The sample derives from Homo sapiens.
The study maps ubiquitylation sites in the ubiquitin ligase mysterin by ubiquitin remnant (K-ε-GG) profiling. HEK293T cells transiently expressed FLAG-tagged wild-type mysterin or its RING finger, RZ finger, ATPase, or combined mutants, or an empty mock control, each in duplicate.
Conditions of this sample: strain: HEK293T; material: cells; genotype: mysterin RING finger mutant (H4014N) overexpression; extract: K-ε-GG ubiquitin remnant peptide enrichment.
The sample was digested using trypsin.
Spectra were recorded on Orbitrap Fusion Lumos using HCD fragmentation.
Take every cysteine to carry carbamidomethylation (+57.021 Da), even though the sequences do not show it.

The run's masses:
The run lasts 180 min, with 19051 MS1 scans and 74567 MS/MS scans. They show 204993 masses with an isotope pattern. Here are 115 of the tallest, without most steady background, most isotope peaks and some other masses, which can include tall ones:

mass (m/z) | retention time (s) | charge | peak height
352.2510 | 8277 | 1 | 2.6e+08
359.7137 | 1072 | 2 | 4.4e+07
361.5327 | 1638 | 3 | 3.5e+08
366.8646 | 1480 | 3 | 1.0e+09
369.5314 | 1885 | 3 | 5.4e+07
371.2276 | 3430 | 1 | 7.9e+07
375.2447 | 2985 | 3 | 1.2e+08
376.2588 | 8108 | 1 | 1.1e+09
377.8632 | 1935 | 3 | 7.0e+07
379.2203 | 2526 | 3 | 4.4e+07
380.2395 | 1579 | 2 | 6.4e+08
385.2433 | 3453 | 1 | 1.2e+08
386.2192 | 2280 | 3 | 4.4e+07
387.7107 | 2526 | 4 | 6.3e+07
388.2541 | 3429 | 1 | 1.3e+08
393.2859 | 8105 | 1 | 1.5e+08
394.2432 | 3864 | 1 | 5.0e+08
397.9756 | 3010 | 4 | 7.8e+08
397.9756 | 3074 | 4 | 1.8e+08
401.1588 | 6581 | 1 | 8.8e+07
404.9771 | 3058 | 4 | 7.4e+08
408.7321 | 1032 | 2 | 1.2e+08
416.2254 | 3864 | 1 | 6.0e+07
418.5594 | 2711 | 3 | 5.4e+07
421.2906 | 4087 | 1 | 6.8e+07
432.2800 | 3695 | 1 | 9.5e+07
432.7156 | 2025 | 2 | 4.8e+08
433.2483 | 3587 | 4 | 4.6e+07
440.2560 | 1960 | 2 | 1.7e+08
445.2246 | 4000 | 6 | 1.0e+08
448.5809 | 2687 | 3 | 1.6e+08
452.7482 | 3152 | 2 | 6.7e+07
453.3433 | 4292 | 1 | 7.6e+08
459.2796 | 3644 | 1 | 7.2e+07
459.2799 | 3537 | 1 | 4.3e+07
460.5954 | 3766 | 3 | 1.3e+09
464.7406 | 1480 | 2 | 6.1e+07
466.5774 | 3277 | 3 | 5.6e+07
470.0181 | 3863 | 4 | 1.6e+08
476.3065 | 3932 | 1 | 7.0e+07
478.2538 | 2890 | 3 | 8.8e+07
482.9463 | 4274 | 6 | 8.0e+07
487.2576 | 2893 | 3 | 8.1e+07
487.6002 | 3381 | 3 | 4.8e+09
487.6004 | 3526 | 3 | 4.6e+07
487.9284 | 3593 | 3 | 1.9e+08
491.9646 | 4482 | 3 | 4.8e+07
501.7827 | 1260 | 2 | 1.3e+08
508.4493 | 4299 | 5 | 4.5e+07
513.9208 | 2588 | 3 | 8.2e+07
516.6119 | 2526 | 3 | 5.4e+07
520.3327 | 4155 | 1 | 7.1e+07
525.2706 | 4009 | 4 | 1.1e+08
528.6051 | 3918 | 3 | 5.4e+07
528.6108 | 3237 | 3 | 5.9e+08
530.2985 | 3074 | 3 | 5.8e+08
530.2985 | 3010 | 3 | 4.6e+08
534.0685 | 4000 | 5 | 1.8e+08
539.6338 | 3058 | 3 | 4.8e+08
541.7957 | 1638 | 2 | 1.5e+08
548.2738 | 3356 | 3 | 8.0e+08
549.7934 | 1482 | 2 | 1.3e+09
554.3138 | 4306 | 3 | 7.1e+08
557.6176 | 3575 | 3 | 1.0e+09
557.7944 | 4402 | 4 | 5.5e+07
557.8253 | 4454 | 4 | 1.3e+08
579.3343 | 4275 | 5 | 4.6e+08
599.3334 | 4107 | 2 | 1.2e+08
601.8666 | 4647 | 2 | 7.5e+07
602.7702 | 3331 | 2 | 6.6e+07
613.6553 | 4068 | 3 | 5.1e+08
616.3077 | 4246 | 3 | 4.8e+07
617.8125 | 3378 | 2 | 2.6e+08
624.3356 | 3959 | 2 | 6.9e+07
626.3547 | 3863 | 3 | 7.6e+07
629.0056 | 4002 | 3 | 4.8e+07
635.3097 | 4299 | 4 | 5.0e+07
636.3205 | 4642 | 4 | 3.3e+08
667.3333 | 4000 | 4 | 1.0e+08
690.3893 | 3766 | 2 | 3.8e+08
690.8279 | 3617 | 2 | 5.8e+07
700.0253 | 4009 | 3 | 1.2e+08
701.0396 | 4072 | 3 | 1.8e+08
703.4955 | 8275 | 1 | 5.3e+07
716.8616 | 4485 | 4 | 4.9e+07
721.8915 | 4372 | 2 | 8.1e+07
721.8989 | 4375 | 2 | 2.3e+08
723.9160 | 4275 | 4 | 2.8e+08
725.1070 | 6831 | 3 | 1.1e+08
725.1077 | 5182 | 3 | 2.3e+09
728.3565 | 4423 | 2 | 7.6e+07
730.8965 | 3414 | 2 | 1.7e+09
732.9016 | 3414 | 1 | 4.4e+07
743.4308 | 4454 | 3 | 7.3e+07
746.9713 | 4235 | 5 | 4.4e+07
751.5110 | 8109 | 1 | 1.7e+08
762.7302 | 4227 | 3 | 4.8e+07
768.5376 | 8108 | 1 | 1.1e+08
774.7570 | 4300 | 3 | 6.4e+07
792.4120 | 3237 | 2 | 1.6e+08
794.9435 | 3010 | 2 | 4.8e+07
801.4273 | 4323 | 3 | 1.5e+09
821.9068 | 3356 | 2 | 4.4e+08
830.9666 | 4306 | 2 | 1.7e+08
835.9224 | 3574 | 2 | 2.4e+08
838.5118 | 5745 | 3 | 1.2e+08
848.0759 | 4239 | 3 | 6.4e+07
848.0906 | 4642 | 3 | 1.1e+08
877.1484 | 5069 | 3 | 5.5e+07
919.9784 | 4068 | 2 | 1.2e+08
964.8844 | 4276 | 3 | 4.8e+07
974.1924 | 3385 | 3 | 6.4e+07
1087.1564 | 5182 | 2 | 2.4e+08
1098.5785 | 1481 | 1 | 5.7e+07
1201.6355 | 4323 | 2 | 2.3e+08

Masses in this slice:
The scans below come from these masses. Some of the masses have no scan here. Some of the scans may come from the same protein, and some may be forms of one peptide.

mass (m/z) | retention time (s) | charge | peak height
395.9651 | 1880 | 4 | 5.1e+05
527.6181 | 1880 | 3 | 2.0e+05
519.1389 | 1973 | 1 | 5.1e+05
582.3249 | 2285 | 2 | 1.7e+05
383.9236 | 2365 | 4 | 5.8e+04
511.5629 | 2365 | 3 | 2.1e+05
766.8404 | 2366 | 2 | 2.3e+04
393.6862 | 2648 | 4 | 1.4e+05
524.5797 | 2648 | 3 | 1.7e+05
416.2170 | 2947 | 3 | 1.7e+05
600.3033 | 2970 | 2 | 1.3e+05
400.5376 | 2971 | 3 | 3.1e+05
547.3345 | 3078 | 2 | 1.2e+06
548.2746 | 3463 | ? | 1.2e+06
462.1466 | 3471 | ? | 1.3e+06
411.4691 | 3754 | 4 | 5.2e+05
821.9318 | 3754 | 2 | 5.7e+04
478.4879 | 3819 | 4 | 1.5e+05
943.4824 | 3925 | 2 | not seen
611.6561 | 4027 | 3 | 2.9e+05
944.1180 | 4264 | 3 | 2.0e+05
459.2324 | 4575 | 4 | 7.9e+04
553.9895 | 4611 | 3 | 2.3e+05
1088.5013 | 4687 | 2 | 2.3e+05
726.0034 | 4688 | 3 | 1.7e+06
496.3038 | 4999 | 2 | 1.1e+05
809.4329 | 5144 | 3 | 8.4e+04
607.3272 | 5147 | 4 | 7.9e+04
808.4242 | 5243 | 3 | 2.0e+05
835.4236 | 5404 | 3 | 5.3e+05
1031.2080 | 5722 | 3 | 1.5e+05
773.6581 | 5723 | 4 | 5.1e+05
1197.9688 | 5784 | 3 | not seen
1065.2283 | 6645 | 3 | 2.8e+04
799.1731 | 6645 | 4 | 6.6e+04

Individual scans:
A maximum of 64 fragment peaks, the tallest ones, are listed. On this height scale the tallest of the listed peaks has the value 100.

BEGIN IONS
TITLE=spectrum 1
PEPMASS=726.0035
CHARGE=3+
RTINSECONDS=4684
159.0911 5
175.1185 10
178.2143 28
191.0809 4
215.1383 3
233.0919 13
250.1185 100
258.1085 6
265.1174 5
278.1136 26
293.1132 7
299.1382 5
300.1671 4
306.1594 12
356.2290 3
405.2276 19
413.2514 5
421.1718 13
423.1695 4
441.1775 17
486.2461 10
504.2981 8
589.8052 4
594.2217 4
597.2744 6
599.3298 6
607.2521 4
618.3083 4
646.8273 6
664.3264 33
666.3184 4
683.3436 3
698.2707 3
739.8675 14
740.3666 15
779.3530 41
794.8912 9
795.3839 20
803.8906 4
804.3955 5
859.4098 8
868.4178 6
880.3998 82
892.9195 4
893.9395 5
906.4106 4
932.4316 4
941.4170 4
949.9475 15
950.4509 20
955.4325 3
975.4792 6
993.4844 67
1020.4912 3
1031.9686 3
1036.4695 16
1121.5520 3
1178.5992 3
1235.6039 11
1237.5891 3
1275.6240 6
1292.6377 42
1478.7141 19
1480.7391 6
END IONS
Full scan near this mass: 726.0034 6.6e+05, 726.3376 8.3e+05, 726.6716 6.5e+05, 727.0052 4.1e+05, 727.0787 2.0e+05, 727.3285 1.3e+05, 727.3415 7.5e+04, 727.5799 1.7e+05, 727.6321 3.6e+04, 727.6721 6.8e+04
Suggested sequence: NYYEQWGK(+114.04)LTDCVVMR - 99%
From: Heterogeneous nuclear ribonucleoproteins A2/B1 (HNRNPA2B1, P22626)
Fragment ions: 175.1185 -> y1, 306.1594 -> y2, 405.2276 -> y3, 504.2981 -> y4, 664.3264 -> y5, 779.3530 -> y6, 880.3998 -> y7, 993.4844 -> y8, 1235.6039 -> y9, 618.3083 -> y9 2+, 1292.6377 -> y10, 646.8273 -> y10 2+, 1478.7141 -> y11, 739.8675 -> y11 2+, 803.8906 -> y12 2+, 868.4178 -> y13 2+, 949.9475 -> y14 2+, 278.1136 -> b2, 441.1775 -> b3, 698.2707 -> b5, 975.4792 -> y8-H2O, 1275.6240 -> y10-NH3, 794.8912 -> y12-H2O 2+, 795.3839 -> y12-NH3 2+, 859.4098 -> y13-H2O 2+, 423.1695 -> b3-H2O, 250.1185 -> a2, 215.1383 -> internal-LT, 258.1085 -> internal-EQ, 265.1174 -> internal-YE-CO, 293.1132 -> internal-YE, 300.1671 -> internal-GK(+114.04), 356.2290 -> internal-K(+114.04)L, 413.2514 -> internal-GK(+114.04)L, 421.1718 -> internal-YEQ, 486.2461 -> internal-WGK(+114.04), 599.3298 -> internal-WGK(+114.04)L, 607.2521 -> internal-YEQW, 159.0911 -> imm. W, 740.3666 -> y11 2+ 13C, 804.3955 -> y12 2+ 13C, 950.4509 -> y14 2+ 13C

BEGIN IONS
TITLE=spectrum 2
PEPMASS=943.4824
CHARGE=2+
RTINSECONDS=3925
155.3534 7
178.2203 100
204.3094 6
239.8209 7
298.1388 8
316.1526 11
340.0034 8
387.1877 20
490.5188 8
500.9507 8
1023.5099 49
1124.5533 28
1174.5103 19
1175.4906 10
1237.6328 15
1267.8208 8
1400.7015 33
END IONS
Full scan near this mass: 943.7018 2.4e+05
Suggested sequence: DTVAVYLTPESK(+114.04)SSFK - 85%
From: Exocyst complex component 2 (EXOC2, Q96KP1)
Fragment ions: 1023.5099 -> y8, 1124.5533 -> y9, 1237.6328 -> y10, 1400.7015 -> y11, 316.1526 -> b3, 387.1877 -> b4, 298.1388 -> b3-H2O

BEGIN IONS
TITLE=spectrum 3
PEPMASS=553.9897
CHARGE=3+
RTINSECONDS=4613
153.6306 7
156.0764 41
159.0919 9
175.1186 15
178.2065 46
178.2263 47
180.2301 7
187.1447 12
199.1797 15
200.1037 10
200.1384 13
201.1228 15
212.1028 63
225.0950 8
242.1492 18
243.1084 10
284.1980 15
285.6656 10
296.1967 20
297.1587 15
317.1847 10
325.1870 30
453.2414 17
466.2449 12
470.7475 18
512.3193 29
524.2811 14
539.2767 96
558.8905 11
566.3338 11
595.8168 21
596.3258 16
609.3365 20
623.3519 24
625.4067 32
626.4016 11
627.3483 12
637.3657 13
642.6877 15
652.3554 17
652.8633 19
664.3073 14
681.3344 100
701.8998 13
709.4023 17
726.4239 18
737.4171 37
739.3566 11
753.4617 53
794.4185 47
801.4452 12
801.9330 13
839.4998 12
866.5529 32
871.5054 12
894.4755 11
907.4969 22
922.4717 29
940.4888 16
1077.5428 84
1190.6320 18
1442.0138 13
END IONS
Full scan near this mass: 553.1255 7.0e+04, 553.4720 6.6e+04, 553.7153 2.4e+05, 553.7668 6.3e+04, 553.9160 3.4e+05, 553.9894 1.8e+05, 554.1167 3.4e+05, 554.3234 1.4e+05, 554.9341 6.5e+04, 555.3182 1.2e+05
Suggested sequence: K(+114.04)GLVLQLIQSYQR - 99%
From: Sentrin-specific protease 3 (SENP3, Q9H4L4)
Fragment ions: 175.1186 -> y1, 466.2449 -> y3, 681.3344 -> y5, 794.4185 -> y6, 907.4969 -> y7, 709.4023 -> y12 2+, 512.3193 -> b4, 625.4067 -> b5, 753.4617 -> b6, 866.5529 -> b7, 664.3073 -> y5-NH3

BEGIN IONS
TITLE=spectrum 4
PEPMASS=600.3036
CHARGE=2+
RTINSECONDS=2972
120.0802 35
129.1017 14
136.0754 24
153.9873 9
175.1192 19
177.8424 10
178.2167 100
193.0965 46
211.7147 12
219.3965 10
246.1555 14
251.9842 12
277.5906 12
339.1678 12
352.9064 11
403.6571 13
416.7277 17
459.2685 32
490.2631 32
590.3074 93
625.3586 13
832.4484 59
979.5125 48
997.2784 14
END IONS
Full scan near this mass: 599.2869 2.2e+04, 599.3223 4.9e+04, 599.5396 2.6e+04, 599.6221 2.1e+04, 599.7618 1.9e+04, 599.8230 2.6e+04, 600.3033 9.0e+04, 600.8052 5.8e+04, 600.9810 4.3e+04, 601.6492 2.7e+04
Suggested sequence: GYFK(+114.04)MNVAR - 99%
From: Sentrin-specific protease 3 (SENP3, Q9H4L4)
Fragment ions: 175.1192 -> y1, 246.1555 -> y2, 459.2685 -> y4, 590.3074 -> y5, 832.4484 -> y6, 416.7277 -> y6 2+, 979.5125 -> y7, 490.2631 -> y7 2+, 193.0965 -> a2, 120.0802 -> imm. F, 136.0754 -> imm. Y

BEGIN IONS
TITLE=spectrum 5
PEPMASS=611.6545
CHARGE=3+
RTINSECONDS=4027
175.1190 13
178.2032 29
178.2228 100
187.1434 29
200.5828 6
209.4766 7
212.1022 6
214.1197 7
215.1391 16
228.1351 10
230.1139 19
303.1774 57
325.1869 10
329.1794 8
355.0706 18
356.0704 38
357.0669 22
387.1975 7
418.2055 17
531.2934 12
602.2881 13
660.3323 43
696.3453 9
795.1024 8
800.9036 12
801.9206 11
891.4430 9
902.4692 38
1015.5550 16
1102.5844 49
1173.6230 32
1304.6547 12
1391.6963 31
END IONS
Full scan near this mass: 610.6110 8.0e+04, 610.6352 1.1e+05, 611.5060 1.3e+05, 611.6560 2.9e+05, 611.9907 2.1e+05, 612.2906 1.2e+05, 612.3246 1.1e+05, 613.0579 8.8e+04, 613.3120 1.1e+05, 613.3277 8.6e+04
Suggested sequence: ITQVSMASLK(+114.04)ELDQR - 99%
From: Exocyst complex component 2 (EXOC2, Q96KP1)
Fragment ions: 175.1190 -> y1, 303.1774 -> y2, 418.2055 -> y3, 531.2934 -> y4, 902.4692 -> y6, 1015.5550 -> y7, 1102.5844 -> y8, 1304.6547 -> y10, 1391.6963 -> y11, 696.3453 -> y11 2+, 215.1391 -> b2, 660.3323 -> b6, 1173.6230 -> b10, 800.9036 -> y13-H2O 2+, 325.1869 -> b3-H2O, 187.1434 -> a2, 212.1022 -> internal-TQ-H2O, 228.1351 -> internal-QV, 230.1139 -> internal-TQ, 329.1794 -> internal-TQV

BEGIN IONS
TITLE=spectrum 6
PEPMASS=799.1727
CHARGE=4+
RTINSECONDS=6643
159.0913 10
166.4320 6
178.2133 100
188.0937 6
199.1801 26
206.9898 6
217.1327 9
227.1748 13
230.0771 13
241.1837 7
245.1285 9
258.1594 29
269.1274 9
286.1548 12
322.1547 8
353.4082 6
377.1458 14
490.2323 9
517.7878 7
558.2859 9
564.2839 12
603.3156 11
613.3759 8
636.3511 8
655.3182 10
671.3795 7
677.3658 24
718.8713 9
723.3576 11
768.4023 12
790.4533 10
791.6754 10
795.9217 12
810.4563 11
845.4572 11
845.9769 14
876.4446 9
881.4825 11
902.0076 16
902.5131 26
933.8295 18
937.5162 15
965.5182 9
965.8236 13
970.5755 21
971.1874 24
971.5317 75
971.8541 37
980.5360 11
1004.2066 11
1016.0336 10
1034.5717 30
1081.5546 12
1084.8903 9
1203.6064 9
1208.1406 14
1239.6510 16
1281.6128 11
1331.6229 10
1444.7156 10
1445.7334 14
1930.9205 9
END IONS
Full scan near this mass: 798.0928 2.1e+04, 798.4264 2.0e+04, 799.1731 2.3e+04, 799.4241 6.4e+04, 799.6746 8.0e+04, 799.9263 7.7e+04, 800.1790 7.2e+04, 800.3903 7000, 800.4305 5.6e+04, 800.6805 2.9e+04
Suggested sequence: LLDNFIPGWLNHGMHTTVLPFILIEM(+15.99)R - 90%
From: Androgen-induced gene 1 protein (AIG1, Q9NVV5)
Fragment ions: 322.1547 -> y2, 564.2839 -> y4, 677.3658 -> y5, 790.4533 -> y6, 937.5162 -> y7, 1034.5717 -> y8, 517.7878 -> y8 2+, 1239.6510 -> y21 2+, 227.1748 -> b2, 603.3156 -> b5, 970.5755 -> y8-CH4SO, 1930.9205 -> b17-NH3, 199.1801 -> a2, 377.1458 -> internal-DNF, 490.2323 -> internal-LDNF, 159.0913 -> imm. W

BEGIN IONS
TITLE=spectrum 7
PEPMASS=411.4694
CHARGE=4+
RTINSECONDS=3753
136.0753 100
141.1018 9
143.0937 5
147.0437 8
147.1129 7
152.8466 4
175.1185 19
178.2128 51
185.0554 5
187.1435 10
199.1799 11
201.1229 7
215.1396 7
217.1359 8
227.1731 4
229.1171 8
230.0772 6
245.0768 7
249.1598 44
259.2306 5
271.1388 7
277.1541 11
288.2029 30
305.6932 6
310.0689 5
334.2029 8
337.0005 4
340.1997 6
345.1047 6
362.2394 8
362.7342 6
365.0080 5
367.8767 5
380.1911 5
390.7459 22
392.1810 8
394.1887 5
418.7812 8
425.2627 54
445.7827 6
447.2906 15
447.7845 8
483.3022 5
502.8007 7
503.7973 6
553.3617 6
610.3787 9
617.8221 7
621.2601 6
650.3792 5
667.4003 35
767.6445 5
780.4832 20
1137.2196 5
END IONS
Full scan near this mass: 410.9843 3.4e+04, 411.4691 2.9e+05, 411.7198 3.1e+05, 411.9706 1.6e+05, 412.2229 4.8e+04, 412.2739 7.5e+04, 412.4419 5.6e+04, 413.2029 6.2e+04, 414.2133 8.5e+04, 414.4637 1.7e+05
Suggested sequence: YLDNDELLK(+114.04)HLR - 99%
From: E3 ubiquitin-protein ligase ZNF598 (ZNF598, Q86UK7)
Fragment ions: 175.1185 -> y1, 288.2029 -> y2, 425.2627 -> y3, 667.4003 -> y4, 334.2029 -> y4 2+, 780.4832 -> y5, 390.7459 -> y5 2+, 447.2906 -> y6 2+, 277.1541 -> b2, 392.1810 -> b3, 650.3792 -> y4-NH3, 502.8007 -> y7-H2O 2+, 249.1598 -> a2, 199.1799 -> internal-LL-CO, 201.1229 -> internal-LD-CO, 227.1731 -> internal-LL, 229.1171 -> internal-LD, 230.0772 -> internal-DN, 245.0768 -> internal-DE, 345.1047 -> internal-DND, 136.0753 -> imm. Y

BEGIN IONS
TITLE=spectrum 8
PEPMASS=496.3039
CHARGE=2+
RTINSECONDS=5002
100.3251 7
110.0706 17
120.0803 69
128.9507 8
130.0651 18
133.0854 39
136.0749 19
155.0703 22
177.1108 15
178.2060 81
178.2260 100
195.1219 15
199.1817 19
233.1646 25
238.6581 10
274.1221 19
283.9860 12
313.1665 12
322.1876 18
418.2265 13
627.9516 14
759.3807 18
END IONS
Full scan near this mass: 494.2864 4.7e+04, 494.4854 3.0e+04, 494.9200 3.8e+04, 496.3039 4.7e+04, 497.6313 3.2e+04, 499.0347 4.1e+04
Suggested sequence: no confident match

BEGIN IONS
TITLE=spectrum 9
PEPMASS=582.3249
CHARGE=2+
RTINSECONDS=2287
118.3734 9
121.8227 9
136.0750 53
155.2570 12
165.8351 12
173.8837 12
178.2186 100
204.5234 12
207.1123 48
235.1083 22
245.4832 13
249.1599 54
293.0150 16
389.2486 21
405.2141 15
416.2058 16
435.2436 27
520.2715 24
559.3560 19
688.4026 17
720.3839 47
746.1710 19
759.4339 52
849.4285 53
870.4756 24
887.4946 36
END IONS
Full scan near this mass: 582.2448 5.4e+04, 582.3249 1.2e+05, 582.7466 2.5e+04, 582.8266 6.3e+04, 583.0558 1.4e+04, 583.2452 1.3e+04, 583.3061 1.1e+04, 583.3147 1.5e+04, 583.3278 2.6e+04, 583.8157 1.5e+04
Suggested sequence: YLQAEAVK(+114.04)K - 75%; or YLQAEAVKK(+114.04) - 25%
Localization is not certain.
From: Sentrin-specific protease 3 (SENP3, Q9H4L4)
Fragment ions (best match): 389.2486 -> y2, 559.3560 -> y4, 688.4026 -> y5, 759.4339 -> y6, 887.4946 -> y7, 405.2141 -> b3, 870.4756 -> y7-NH3, 435.2436 -> y7-H2O 2+, 249.1599 -> a2, 136.0750 -> imm. Y

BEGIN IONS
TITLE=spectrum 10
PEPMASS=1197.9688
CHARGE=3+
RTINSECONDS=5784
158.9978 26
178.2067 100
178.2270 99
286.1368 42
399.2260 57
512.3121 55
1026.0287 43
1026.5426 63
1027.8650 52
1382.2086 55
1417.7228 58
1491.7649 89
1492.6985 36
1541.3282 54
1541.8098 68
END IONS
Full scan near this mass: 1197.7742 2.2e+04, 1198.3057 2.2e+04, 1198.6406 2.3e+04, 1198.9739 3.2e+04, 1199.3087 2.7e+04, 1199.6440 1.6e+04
Suggested sequence: DAVLLVFANK(+114.04)QDLPNAMNAAEITDKLGLHSLR - 60%
From: ADP-ribosylation factor 1 (ARF1, P84077) (or a close relative), if the peptide is right
Fragment ions: 1026.0287 -> y19 2+, 1382.2086 -> y24 2+, 1417.7228 -> y25 2+, 286.1368 -> b3, 399.2260 -> b4, 512.3121 -> b5, 1541.8098 -> b13

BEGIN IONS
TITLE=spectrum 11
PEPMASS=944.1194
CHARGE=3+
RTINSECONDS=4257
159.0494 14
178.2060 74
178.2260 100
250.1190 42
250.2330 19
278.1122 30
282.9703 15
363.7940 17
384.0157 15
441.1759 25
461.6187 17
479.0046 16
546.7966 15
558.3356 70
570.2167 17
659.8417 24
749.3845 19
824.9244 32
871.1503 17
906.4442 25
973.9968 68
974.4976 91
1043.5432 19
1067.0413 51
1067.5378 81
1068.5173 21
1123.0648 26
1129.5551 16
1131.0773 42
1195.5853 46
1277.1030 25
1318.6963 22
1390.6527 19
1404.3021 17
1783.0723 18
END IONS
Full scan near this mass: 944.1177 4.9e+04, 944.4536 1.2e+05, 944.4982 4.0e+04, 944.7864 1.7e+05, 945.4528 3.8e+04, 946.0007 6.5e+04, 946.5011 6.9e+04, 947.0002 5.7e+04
Against scan 1, this peptide measures about 654.35 Da heavier. The peaks in common include scan 1's b2 and b3. Moved by the same mass, divided by the ion's charge: scan 1's y10 2+ to 973.9968 (y16 2+ here), y11 2+ to 1067.0413 (y17 2+ here), y12 2+ to 1131.0773 (y18 2+ here), y13 2+ to 1195.5853 (y19 2+ here), y14 2+ to 1277.1030 (y20 2+ here).
Suggested sequence: NYYEQWGK(+114.04)LTDCVVMRDPASKR - 90%
From: Heterogeneous nuclear ribonucleoproteins A2/B1 (HNRNPA2B1, P22626)
Fragment ions: 558.3356 -> y5, 659.8417 -> y11 2+, 973.9968 -> y16 2+, 1067.0413 -> y17 2+, 1131.0773 -> y18 2+, 1195.5853 -> y19 2+, 1277.1030 -> y20 2+, 278.1122 -> b2, 441.1759 -> b3, 570.2167 -> b4, 250.1190 -> a2, 974.4976 -> y16 2+ 13C, 1067.5378 -> y17 2+ 13C

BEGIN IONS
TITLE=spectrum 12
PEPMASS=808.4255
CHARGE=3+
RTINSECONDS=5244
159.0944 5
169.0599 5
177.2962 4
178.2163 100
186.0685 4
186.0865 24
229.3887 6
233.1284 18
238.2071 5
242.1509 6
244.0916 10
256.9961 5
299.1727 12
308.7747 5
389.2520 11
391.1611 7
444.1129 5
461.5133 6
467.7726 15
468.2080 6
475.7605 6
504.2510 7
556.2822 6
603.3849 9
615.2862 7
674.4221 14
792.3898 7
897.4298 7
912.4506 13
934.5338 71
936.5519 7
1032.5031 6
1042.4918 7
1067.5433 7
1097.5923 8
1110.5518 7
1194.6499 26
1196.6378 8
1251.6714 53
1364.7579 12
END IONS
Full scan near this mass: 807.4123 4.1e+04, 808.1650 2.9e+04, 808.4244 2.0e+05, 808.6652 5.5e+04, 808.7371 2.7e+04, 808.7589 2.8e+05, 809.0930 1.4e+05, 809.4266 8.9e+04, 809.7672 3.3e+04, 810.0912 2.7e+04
Suggested sequence: ANLQELDQFLGPYPYATLK(+114.04)K - 95%
From: Protein AAR2 homolog (AAR2, Q9Y312)
Fragment ions: 389.2520 -> y2, 603.3849 -> y4, 674.4221 -> y5, 934.5338 -> y7, 467.7726 -> y7 2+, 1097.5923 -> y8, 1194.6499 -> y9, 1251.6714 -> y10, 1364.7579 -> y11, 186.0865 -> b2, 299.1727 -> b3, 556.2822 -> b5, 912.4506 -> b8, 169.0599 -> b2-NH3, 1042.4918 -> b9-NH3, 242.1509 -> internal-LQ, 244.0916 -> internal-DQ, 391.1611 -> internal-DQF

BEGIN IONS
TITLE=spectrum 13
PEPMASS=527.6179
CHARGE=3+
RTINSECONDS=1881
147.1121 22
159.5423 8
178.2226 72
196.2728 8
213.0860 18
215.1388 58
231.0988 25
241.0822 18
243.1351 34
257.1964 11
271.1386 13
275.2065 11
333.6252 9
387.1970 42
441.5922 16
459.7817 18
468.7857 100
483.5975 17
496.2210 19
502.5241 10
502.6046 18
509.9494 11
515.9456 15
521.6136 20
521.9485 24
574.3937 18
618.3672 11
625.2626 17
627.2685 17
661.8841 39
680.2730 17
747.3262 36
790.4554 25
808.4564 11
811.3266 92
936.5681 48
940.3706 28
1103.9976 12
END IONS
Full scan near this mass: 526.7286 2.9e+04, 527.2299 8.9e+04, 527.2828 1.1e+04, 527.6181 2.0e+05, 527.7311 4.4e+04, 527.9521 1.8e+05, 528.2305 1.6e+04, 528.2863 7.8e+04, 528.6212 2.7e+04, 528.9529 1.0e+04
Suggested sequence: EESGK(+114.04)PGAHVTVKK - 90%
From: Heterogeneous nuclear ribonucleoproteins A2/B1 (HNRNPA2B1, P22626)
Fragment ions: 147.1121 -> y1, 275.2065 -> y2, 574.3937 -> y5, 936.5681 -> y9, 468.7857 -> y9 2+, 618.3672 -> y11 2+, 661.8841 -> y12 2+, 441.5922 -> y12 3+, 257.1964 -> y2-H2O, 459.7817 -> y9-H2O 2+, 241.0822 -> b2-H2O, 627.2685 -> b5-H2O, 231.0988 -> a2, 521.6136 -> precursor-H2O 3+, 521.9485 -> precursor-NH3 3+, 387.1970 -> internal-SGK(+114.04)

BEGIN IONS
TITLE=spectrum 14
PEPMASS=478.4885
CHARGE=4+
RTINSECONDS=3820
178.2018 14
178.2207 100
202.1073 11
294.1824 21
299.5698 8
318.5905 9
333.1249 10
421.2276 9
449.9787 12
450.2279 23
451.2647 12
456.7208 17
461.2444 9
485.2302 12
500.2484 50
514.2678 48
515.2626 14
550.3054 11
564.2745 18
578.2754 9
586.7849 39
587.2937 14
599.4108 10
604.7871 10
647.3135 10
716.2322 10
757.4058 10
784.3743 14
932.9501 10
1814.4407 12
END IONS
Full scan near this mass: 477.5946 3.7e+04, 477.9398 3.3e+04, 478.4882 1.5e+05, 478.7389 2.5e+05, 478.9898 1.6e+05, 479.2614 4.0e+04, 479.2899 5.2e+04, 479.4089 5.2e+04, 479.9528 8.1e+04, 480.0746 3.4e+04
Suggested sequence: DRLDFHQGWK(+114.04)GYFK - 99%
From: Sentrin-specific protease 3 (SENP3, Q9H4L4)
Fragment ions: 294.1824 -> y2, 514.2678 -> y4, 500.2484 -> b4, 647.3135 -> b5, 784.3743 -> b6, 456.7208 -> b7 2+, 485.2302 -> b8 2+, 578.2754 -> b9 2+

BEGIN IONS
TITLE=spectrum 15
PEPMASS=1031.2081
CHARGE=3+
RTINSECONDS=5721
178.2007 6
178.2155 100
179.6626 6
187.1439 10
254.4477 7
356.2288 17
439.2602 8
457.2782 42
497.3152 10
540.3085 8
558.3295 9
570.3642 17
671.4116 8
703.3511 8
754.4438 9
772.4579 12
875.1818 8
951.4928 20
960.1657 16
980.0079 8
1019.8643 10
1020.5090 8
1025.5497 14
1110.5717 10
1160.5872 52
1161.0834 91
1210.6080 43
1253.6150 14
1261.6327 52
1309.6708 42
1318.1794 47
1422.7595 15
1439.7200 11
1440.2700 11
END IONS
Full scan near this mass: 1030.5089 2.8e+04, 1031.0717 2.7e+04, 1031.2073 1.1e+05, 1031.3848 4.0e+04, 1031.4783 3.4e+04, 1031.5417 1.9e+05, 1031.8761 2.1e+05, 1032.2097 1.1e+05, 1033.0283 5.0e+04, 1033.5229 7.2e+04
Suggested sequence: TLK(+114.04)LTTPTYGDLNHLVSATMSGVTTSLR - 90%
From: Tubulin beta-6 chain (TUBB6, Q9BUF5)
Fragment ions: 951.4928 -> y9, 1210.6080 -> y12, 1309.6708 -> y13, 1422.7595 -> y14, 980.0079 -> y19 2+, 1160.5872 -> y22 2+, 1261.6327 -> y24 2+, 1318.1794 -> y25 2+, 457.2782 -> b3, 570.3642 -> b4, 671.4116 -> b5, 772.4579 -> b6, 439.2602 -> b3-H2O, 754.4438 -> b6-H2O, 187.1439 -> a2, 1025.5497 -> precursor-NH3 3+, 356.2288 -> internal-LK(+114.04), 558.3295 -> internal-K(+114.04)LTT, 1161.0834 -> y22 2+ 13C

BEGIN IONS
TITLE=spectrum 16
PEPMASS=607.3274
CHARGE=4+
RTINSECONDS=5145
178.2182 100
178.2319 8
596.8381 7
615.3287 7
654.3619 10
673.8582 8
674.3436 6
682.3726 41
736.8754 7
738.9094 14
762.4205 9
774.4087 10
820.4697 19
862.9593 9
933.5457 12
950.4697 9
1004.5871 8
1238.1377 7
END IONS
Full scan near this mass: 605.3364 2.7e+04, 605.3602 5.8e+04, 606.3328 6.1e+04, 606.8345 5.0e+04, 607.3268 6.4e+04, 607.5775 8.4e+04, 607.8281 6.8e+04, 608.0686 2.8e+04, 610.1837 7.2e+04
Suggested sequence: GLK(+114.04)MASTFIGNSTAIQELFKR - 90%
From: Tubulin beta-6 chain (TUBB6, Q9BUF5)
Fragment ions: 820.4697 -> y6, 933.5457 -> y7, 1004.5871 -> y8, 596.8381 -> y10 2+, 682.3726 -> y12 2+, 738.9094 -> y13 2+, 862.9593 -> y15 2+, 615.3287 -> b5, 950.4697 -> b8, 673.8582 -> y12-NH3 2+

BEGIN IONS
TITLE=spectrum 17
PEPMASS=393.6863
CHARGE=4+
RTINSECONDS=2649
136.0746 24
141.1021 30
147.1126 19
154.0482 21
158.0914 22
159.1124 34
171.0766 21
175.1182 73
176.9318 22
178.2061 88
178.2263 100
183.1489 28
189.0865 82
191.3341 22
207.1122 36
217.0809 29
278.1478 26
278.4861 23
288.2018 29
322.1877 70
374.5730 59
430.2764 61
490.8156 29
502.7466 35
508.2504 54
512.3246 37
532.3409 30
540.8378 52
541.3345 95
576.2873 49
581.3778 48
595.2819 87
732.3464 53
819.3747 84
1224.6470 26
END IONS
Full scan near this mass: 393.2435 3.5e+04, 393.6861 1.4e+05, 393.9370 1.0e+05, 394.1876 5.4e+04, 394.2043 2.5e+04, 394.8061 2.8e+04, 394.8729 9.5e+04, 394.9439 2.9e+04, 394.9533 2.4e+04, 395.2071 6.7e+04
Suggested sequence: FSEFK(+114.04)SHSGEFR - 99%
From: E3 ubiquitin-protein ligase ZNF598 (ZNF598, Q86UK7)
Fragment ions: 175.1182 -> y1, 322.1877 -> y2, 508.2504 -> y4, 595.2819 -> y5, 732.3464 -> y6, 819.3747 -> y7, 158.0914 -> y1-NH3, 207.1122 -> a2

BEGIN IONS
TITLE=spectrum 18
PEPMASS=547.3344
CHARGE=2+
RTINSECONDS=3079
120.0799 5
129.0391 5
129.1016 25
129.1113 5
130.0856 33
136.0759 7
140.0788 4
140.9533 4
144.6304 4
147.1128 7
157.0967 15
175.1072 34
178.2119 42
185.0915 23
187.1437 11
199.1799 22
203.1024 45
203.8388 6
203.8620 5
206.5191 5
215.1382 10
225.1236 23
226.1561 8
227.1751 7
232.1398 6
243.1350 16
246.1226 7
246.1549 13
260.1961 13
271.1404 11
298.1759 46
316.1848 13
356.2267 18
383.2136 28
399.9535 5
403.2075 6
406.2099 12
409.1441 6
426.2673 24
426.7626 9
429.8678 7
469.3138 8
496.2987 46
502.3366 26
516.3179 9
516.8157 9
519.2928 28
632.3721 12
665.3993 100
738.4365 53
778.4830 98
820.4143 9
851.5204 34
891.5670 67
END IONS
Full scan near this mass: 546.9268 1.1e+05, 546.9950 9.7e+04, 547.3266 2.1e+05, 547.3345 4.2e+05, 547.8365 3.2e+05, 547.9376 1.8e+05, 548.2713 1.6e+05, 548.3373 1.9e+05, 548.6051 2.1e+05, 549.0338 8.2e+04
Suggested sequence: TTILYK(+114.04)LK - 98%
From: ADP-ribosylation factor 1 (ARF1, P84077) (or a close relative)
Fragment ions: 147.1128 -> y1, 260.1961 -> y2, 502.3366 -> y3, 665.3993 -> y4, 778.4830 -> y5, 891.5670 -> y6, 203.1024 -> b2, 316.1848 -> b3, 129.1016 -> y1-H2O, 130.0856 -> y1-NH3, 185.0915 -> b2-H2O, 298.1759 -> b3-H2O, 175.1072 -> a2, 187.1437 -> internal-TI-CO, 199.1799 -> internal-IL-CO, 215.1382 -> internal-TI, 227.1751 -> internal-IL, 356.2267 -> internal-K(+114.04)L, 406.2099 -> internal-YK(+114.04), 519.2928 -> internal-LYK(+114.04), 632.3721 -> internal-ILYK(+114.04), 136.0759 -> imm. Y

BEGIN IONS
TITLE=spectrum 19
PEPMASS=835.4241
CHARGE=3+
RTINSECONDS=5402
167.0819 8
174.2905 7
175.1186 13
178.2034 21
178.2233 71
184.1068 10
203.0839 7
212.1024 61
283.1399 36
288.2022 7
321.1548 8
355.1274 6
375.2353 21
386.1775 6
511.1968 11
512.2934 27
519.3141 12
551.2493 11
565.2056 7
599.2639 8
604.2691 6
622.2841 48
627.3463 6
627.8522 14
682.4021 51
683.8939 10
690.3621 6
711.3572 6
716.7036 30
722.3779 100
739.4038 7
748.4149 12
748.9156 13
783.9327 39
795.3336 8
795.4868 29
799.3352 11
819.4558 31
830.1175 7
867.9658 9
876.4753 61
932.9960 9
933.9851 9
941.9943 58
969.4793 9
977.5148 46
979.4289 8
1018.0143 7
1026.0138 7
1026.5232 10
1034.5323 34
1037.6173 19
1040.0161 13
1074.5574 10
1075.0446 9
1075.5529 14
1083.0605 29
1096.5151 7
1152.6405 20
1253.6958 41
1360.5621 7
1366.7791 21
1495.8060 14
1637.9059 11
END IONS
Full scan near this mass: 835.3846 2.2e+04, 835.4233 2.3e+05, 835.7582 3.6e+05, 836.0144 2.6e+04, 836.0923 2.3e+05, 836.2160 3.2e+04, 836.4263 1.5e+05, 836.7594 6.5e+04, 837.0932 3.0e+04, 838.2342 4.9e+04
Suggested sequence: (-17.03)-QDLPNAMNAAEITDK(+114.04)LGLHSLR - 99%
From: ADP-ribosylation factor 1 (ARF1, P84077) (or a close relative)
Fragment ions: 175.1186 -> y1, 288.2022 -> y2, 375.2353 -> y3, 512.2934 -> y4, 682.4021 -> y6, 795.4868 -> y7, 1037.6173 -> y8, 519.3141 -> y8 2+, 1152.6405 -> y9, 1253.6958 -> y10, 627.3463 -> y10 2+, 1366.7791 -> y11, 683.8939 -> y11 2+, 1495.8060 -> y12, 748.4149 -> y12 2+, 783.9327 -> y13 2+, 1637.9059 -> y14, 819.4558 -> y14 2+, 876.4753 -> y15 2+, 941.9943 -> y16 2+, 977.5148 -> y17 2+, 1034.5323 -> y18 2+, 1083.0605 -> y19 2+, 722.3779 -> y19 3+, 551.2493 -> b5, 622.2841 -> b6, 739.4038 -> y12-H2O 2+, 867.9658 -> y15-NH3 2+, 932.9960 -> y16-H2O 2+, 1026.0138 -> y18-NH3 2+, 1074.5574 -> y19-NH3 2+, 604.2691 -> b6-H2O, 184.1068 -> internal-PN-CO, 203.0839 -> internal-AM, 212.1024 -> internal-PN, 283.1399 -> internal-PNA, 599.2639 -> internal-PNAMNA, 748.9156 -> y12 2+ 13C, 1026.5232 -> y18-NH3 2+ 13C

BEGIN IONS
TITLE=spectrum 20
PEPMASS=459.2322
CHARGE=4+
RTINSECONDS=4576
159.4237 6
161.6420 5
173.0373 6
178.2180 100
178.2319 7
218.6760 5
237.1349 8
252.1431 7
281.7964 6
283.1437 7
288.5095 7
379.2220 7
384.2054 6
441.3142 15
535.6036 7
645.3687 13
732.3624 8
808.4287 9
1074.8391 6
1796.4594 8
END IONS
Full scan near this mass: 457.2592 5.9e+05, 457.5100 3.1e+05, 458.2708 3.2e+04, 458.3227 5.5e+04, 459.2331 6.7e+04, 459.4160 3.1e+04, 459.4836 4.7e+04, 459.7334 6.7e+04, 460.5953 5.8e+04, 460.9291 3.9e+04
Suggested sequence: VHFFNSFFYDK(+114.04)LR - 90%
From: Sentrin-specific protease 3 (SENP3, Q9H4L4)
Fragment ions: 645.3687 -> y4, 808.4287 -> y5, 237.1349 -> b2, 384.2054 -> b3

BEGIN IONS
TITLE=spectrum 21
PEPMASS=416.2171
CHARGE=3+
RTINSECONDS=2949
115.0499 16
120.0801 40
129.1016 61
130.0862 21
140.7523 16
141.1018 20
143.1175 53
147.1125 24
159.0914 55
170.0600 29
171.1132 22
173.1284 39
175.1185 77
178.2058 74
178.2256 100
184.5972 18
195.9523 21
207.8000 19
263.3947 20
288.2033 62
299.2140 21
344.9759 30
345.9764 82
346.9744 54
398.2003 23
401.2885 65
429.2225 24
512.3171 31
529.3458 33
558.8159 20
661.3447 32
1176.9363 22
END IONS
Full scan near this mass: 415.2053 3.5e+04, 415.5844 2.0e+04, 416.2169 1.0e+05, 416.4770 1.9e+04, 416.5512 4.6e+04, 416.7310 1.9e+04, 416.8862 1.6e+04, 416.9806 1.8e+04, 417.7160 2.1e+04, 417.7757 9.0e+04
Suggested sequence: WK(+114.04)CEQLIR - 95%
From: DNA replication complex GINS protein PSF1 (GINS1, Q14691)
Fragment ions: 175.1185 -> y1, 288.2033 -> y2, 401.2885 -> y3, 529.3458 -> y4, 429.2225 -> b2, 512.3171 -> y4-NH3, 159.0914 -> imm. W

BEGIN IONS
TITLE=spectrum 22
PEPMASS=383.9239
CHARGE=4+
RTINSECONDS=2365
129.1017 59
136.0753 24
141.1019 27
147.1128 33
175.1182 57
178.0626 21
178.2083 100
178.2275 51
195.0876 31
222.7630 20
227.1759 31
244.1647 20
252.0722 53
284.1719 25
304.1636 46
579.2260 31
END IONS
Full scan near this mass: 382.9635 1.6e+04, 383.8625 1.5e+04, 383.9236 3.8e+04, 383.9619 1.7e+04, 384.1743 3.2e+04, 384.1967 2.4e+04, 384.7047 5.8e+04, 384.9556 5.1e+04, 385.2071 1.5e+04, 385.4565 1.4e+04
Suggested sequence: GHPLCK(+114.04)FCDER - 90%
From: E3 ubiquitin-protein ligase ZNF598 (ZNF598, Q86UK7)
Fragment ions: 175.1182 -> y1, 304.1636 -> y2, 579.2260 -> y4, 195.0876 -> b2

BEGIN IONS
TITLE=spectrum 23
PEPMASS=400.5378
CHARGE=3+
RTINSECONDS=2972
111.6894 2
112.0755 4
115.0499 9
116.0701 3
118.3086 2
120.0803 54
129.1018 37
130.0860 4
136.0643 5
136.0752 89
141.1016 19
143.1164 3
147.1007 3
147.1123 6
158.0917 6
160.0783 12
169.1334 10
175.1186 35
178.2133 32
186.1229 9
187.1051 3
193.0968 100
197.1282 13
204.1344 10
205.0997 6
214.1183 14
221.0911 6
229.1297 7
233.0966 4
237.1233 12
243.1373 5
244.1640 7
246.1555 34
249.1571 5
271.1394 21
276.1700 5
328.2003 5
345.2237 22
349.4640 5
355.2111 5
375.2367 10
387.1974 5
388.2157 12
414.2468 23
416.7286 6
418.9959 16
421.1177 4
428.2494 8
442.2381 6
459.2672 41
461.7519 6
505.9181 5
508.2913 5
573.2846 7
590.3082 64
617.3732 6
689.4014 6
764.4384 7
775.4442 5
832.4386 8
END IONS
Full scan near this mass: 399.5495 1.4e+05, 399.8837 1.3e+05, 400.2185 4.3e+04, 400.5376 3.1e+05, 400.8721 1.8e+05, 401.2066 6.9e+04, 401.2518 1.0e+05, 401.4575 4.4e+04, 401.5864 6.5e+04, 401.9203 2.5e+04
The same neutral mass as scan 4, at another charge and at about the same time. Shared peaks include that scan's y1, y2, y4, y5, y6 and y6 2+.
Suggested sequence: GYFK(+114.04)MNVAR - 99%
From: Sentrin-specific protease 3 (SENP3, Q9H4L4)
Fragment ions: 175.1186 -> y1, 246.1555 -> y2, 345.2237 -> y3, 459.2672 -> y4, 590.3082 -> y5, 832.4386 -> y6, 416.7286 -> y6 2+, 221.0911 -> b2, 158.0917 -> y1-NH3, 229.1297 -> y2-NH3, 328.2003 -> y3-NH3, 442.2381 -> y4-NH3, 573.2846 -> y5-NH3, 193.0968 -> a2, 186.1229 -> internal-NV-CO, 214.1183 -> internal-NV, 120.0803 -> imm. F, 136.0752 -> imm. Y

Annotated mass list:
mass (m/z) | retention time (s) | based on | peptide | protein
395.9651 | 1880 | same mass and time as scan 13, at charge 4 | EESGK(+114.04)PGAHVTVKK | HNRNPA2B1
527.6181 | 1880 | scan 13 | EESGK(+114.04)PGAHVTVKK | HNRNPA2B1
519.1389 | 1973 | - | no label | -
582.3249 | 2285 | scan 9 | YLQAEAVK(+114.04)K (site uncertain) | SENP3
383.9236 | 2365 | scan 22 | GHPLCK(+114.04)FCDER | ZNF598
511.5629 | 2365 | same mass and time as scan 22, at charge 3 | GHPLCK(+114.04)FCDER | ZNF598
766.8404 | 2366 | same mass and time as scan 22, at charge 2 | GHPLCK(+114.04)FCDER | ZNF598
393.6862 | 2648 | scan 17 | FSEFK(+114.04)SHSGEFR | ZNF598
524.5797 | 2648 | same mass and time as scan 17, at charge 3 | FSEFK(+114.04)SHSGEFR | ZNF598
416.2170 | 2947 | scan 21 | WK(+114.04)CEQLIR | GINS1
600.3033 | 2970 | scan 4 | GYFK(+114.04)MNVAR | SENP3
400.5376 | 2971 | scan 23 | GYFK(+114.04)MNVAR | SENP3
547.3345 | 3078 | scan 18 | TTILYK(+114.04)LK | ARF1 (or a close relative)
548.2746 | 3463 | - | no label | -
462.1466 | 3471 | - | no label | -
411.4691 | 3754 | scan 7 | YLDNDELLK(+114.04)HLR | ZNF598
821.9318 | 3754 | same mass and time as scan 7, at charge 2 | YLDNDELLK(+114.04)HLR | ZNF598
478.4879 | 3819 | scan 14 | DRLDFHQGWK(+114.04)GYFK | SENP3
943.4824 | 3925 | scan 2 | DTVAVYLTPESK(+114.04)SSFK | EXOC2
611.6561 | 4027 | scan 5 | ITQVSMASLK(+114.04)ELDQR | EXOC2
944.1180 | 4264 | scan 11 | NYYEQWGK(+114.04)LTDCVVMRDPASKR | HNRNPA2B1
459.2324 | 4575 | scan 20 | VHFFNSFFYDK(+114.04)LR | SENP3
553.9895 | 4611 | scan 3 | K(+114.04)GLVLQLIQSYQR | SENP3
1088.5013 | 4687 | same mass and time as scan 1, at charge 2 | NYYEQWGK(+114.04)LTDCVVMR | HNRNPA2B1
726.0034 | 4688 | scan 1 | NYYEQWGK(+114.04)LTDCVVMR | HNRNPA2B1
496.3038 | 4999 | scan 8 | no label | -
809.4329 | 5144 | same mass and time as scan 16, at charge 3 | GLK(+114.04)MASTFIGNSTAIQELFKR | TUBB6
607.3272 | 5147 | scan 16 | GLK(+114.04)MASTFIGNSTAIQELFKR | TUBB6
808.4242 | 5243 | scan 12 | ANLQELDQFLGPYPYATLK(+114.04)K | AAR2
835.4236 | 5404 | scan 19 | (-17.03)-QDLPNAMNAAEITDK(+114.04)LGLHSLR | ARF1 (or a close relative)
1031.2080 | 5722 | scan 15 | TLK(+114.04)LTTPTYGDLNHLVSATMSGVTTSLR | TUBB6
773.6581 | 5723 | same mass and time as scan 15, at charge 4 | TLK(+114.04)LTTPTYGDLNHLVSATMSGVTTSLR | TUBB6
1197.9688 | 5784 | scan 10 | DAVLLVFANK(+114.04)QDLPNAMNAAEITDKLGLHSLR (uncertain) | ARF1 (or a close relative), if the peptide is right
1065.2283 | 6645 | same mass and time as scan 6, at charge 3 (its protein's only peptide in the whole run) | LLDNFIPGWLNHGMHTTVLPFILIEM(+15.99)R | AIG1 (rests on one peptide)
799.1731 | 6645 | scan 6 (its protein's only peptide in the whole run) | LLDNFIPGWLNHGMHTTVLPFILIEM(+15.99)R | AIG1 (rests on one peptide)

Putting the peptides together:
- Scans 1, 11 and 13: 3 peptides of Heterogeneous nuclear ribonucleoproteins A2/B1 (HNRNPA2B1, P22626). These scans cover residues 39-60 and 100-113 of its 353 residues.
- Scans 2 and 5: 2 peptides of Exocyst complex component 2 (EXOC2, Q96KP1). These scans cover residues 744-758 and 863-878 of its 924 residues.
- Scans 3, 4, 9, 14, 20 and 23: 5 peptides of Sentrin-specific protease 3 (SENP3, Q9H4L4). These scans cover residues 357-369, 422-434 and 498-525 of its 574 residues.
- Scans 7, 17 and 22: 3 peptides of E3 ubiquitin-protein ligase ZNF598 (ZNF598, Q86UK7). These scans cover residues 185-207 and 775-786 of its 904 residues.
- Scans 15 and 16: 2 peptides of Tubulin beta-6 chain (TUBB6, Q9BUF5). These scans cover residues 214-241 and 360-380 of its 446 residues.
- Scans 18 and 19: 2 peptides of ADP-ribosylation factor 1 (ARF1, P84077). These scans cover residues 31-38 and 128-149 of its 181 residues. Each could also come from a close relative. Scan 10 may belong here too.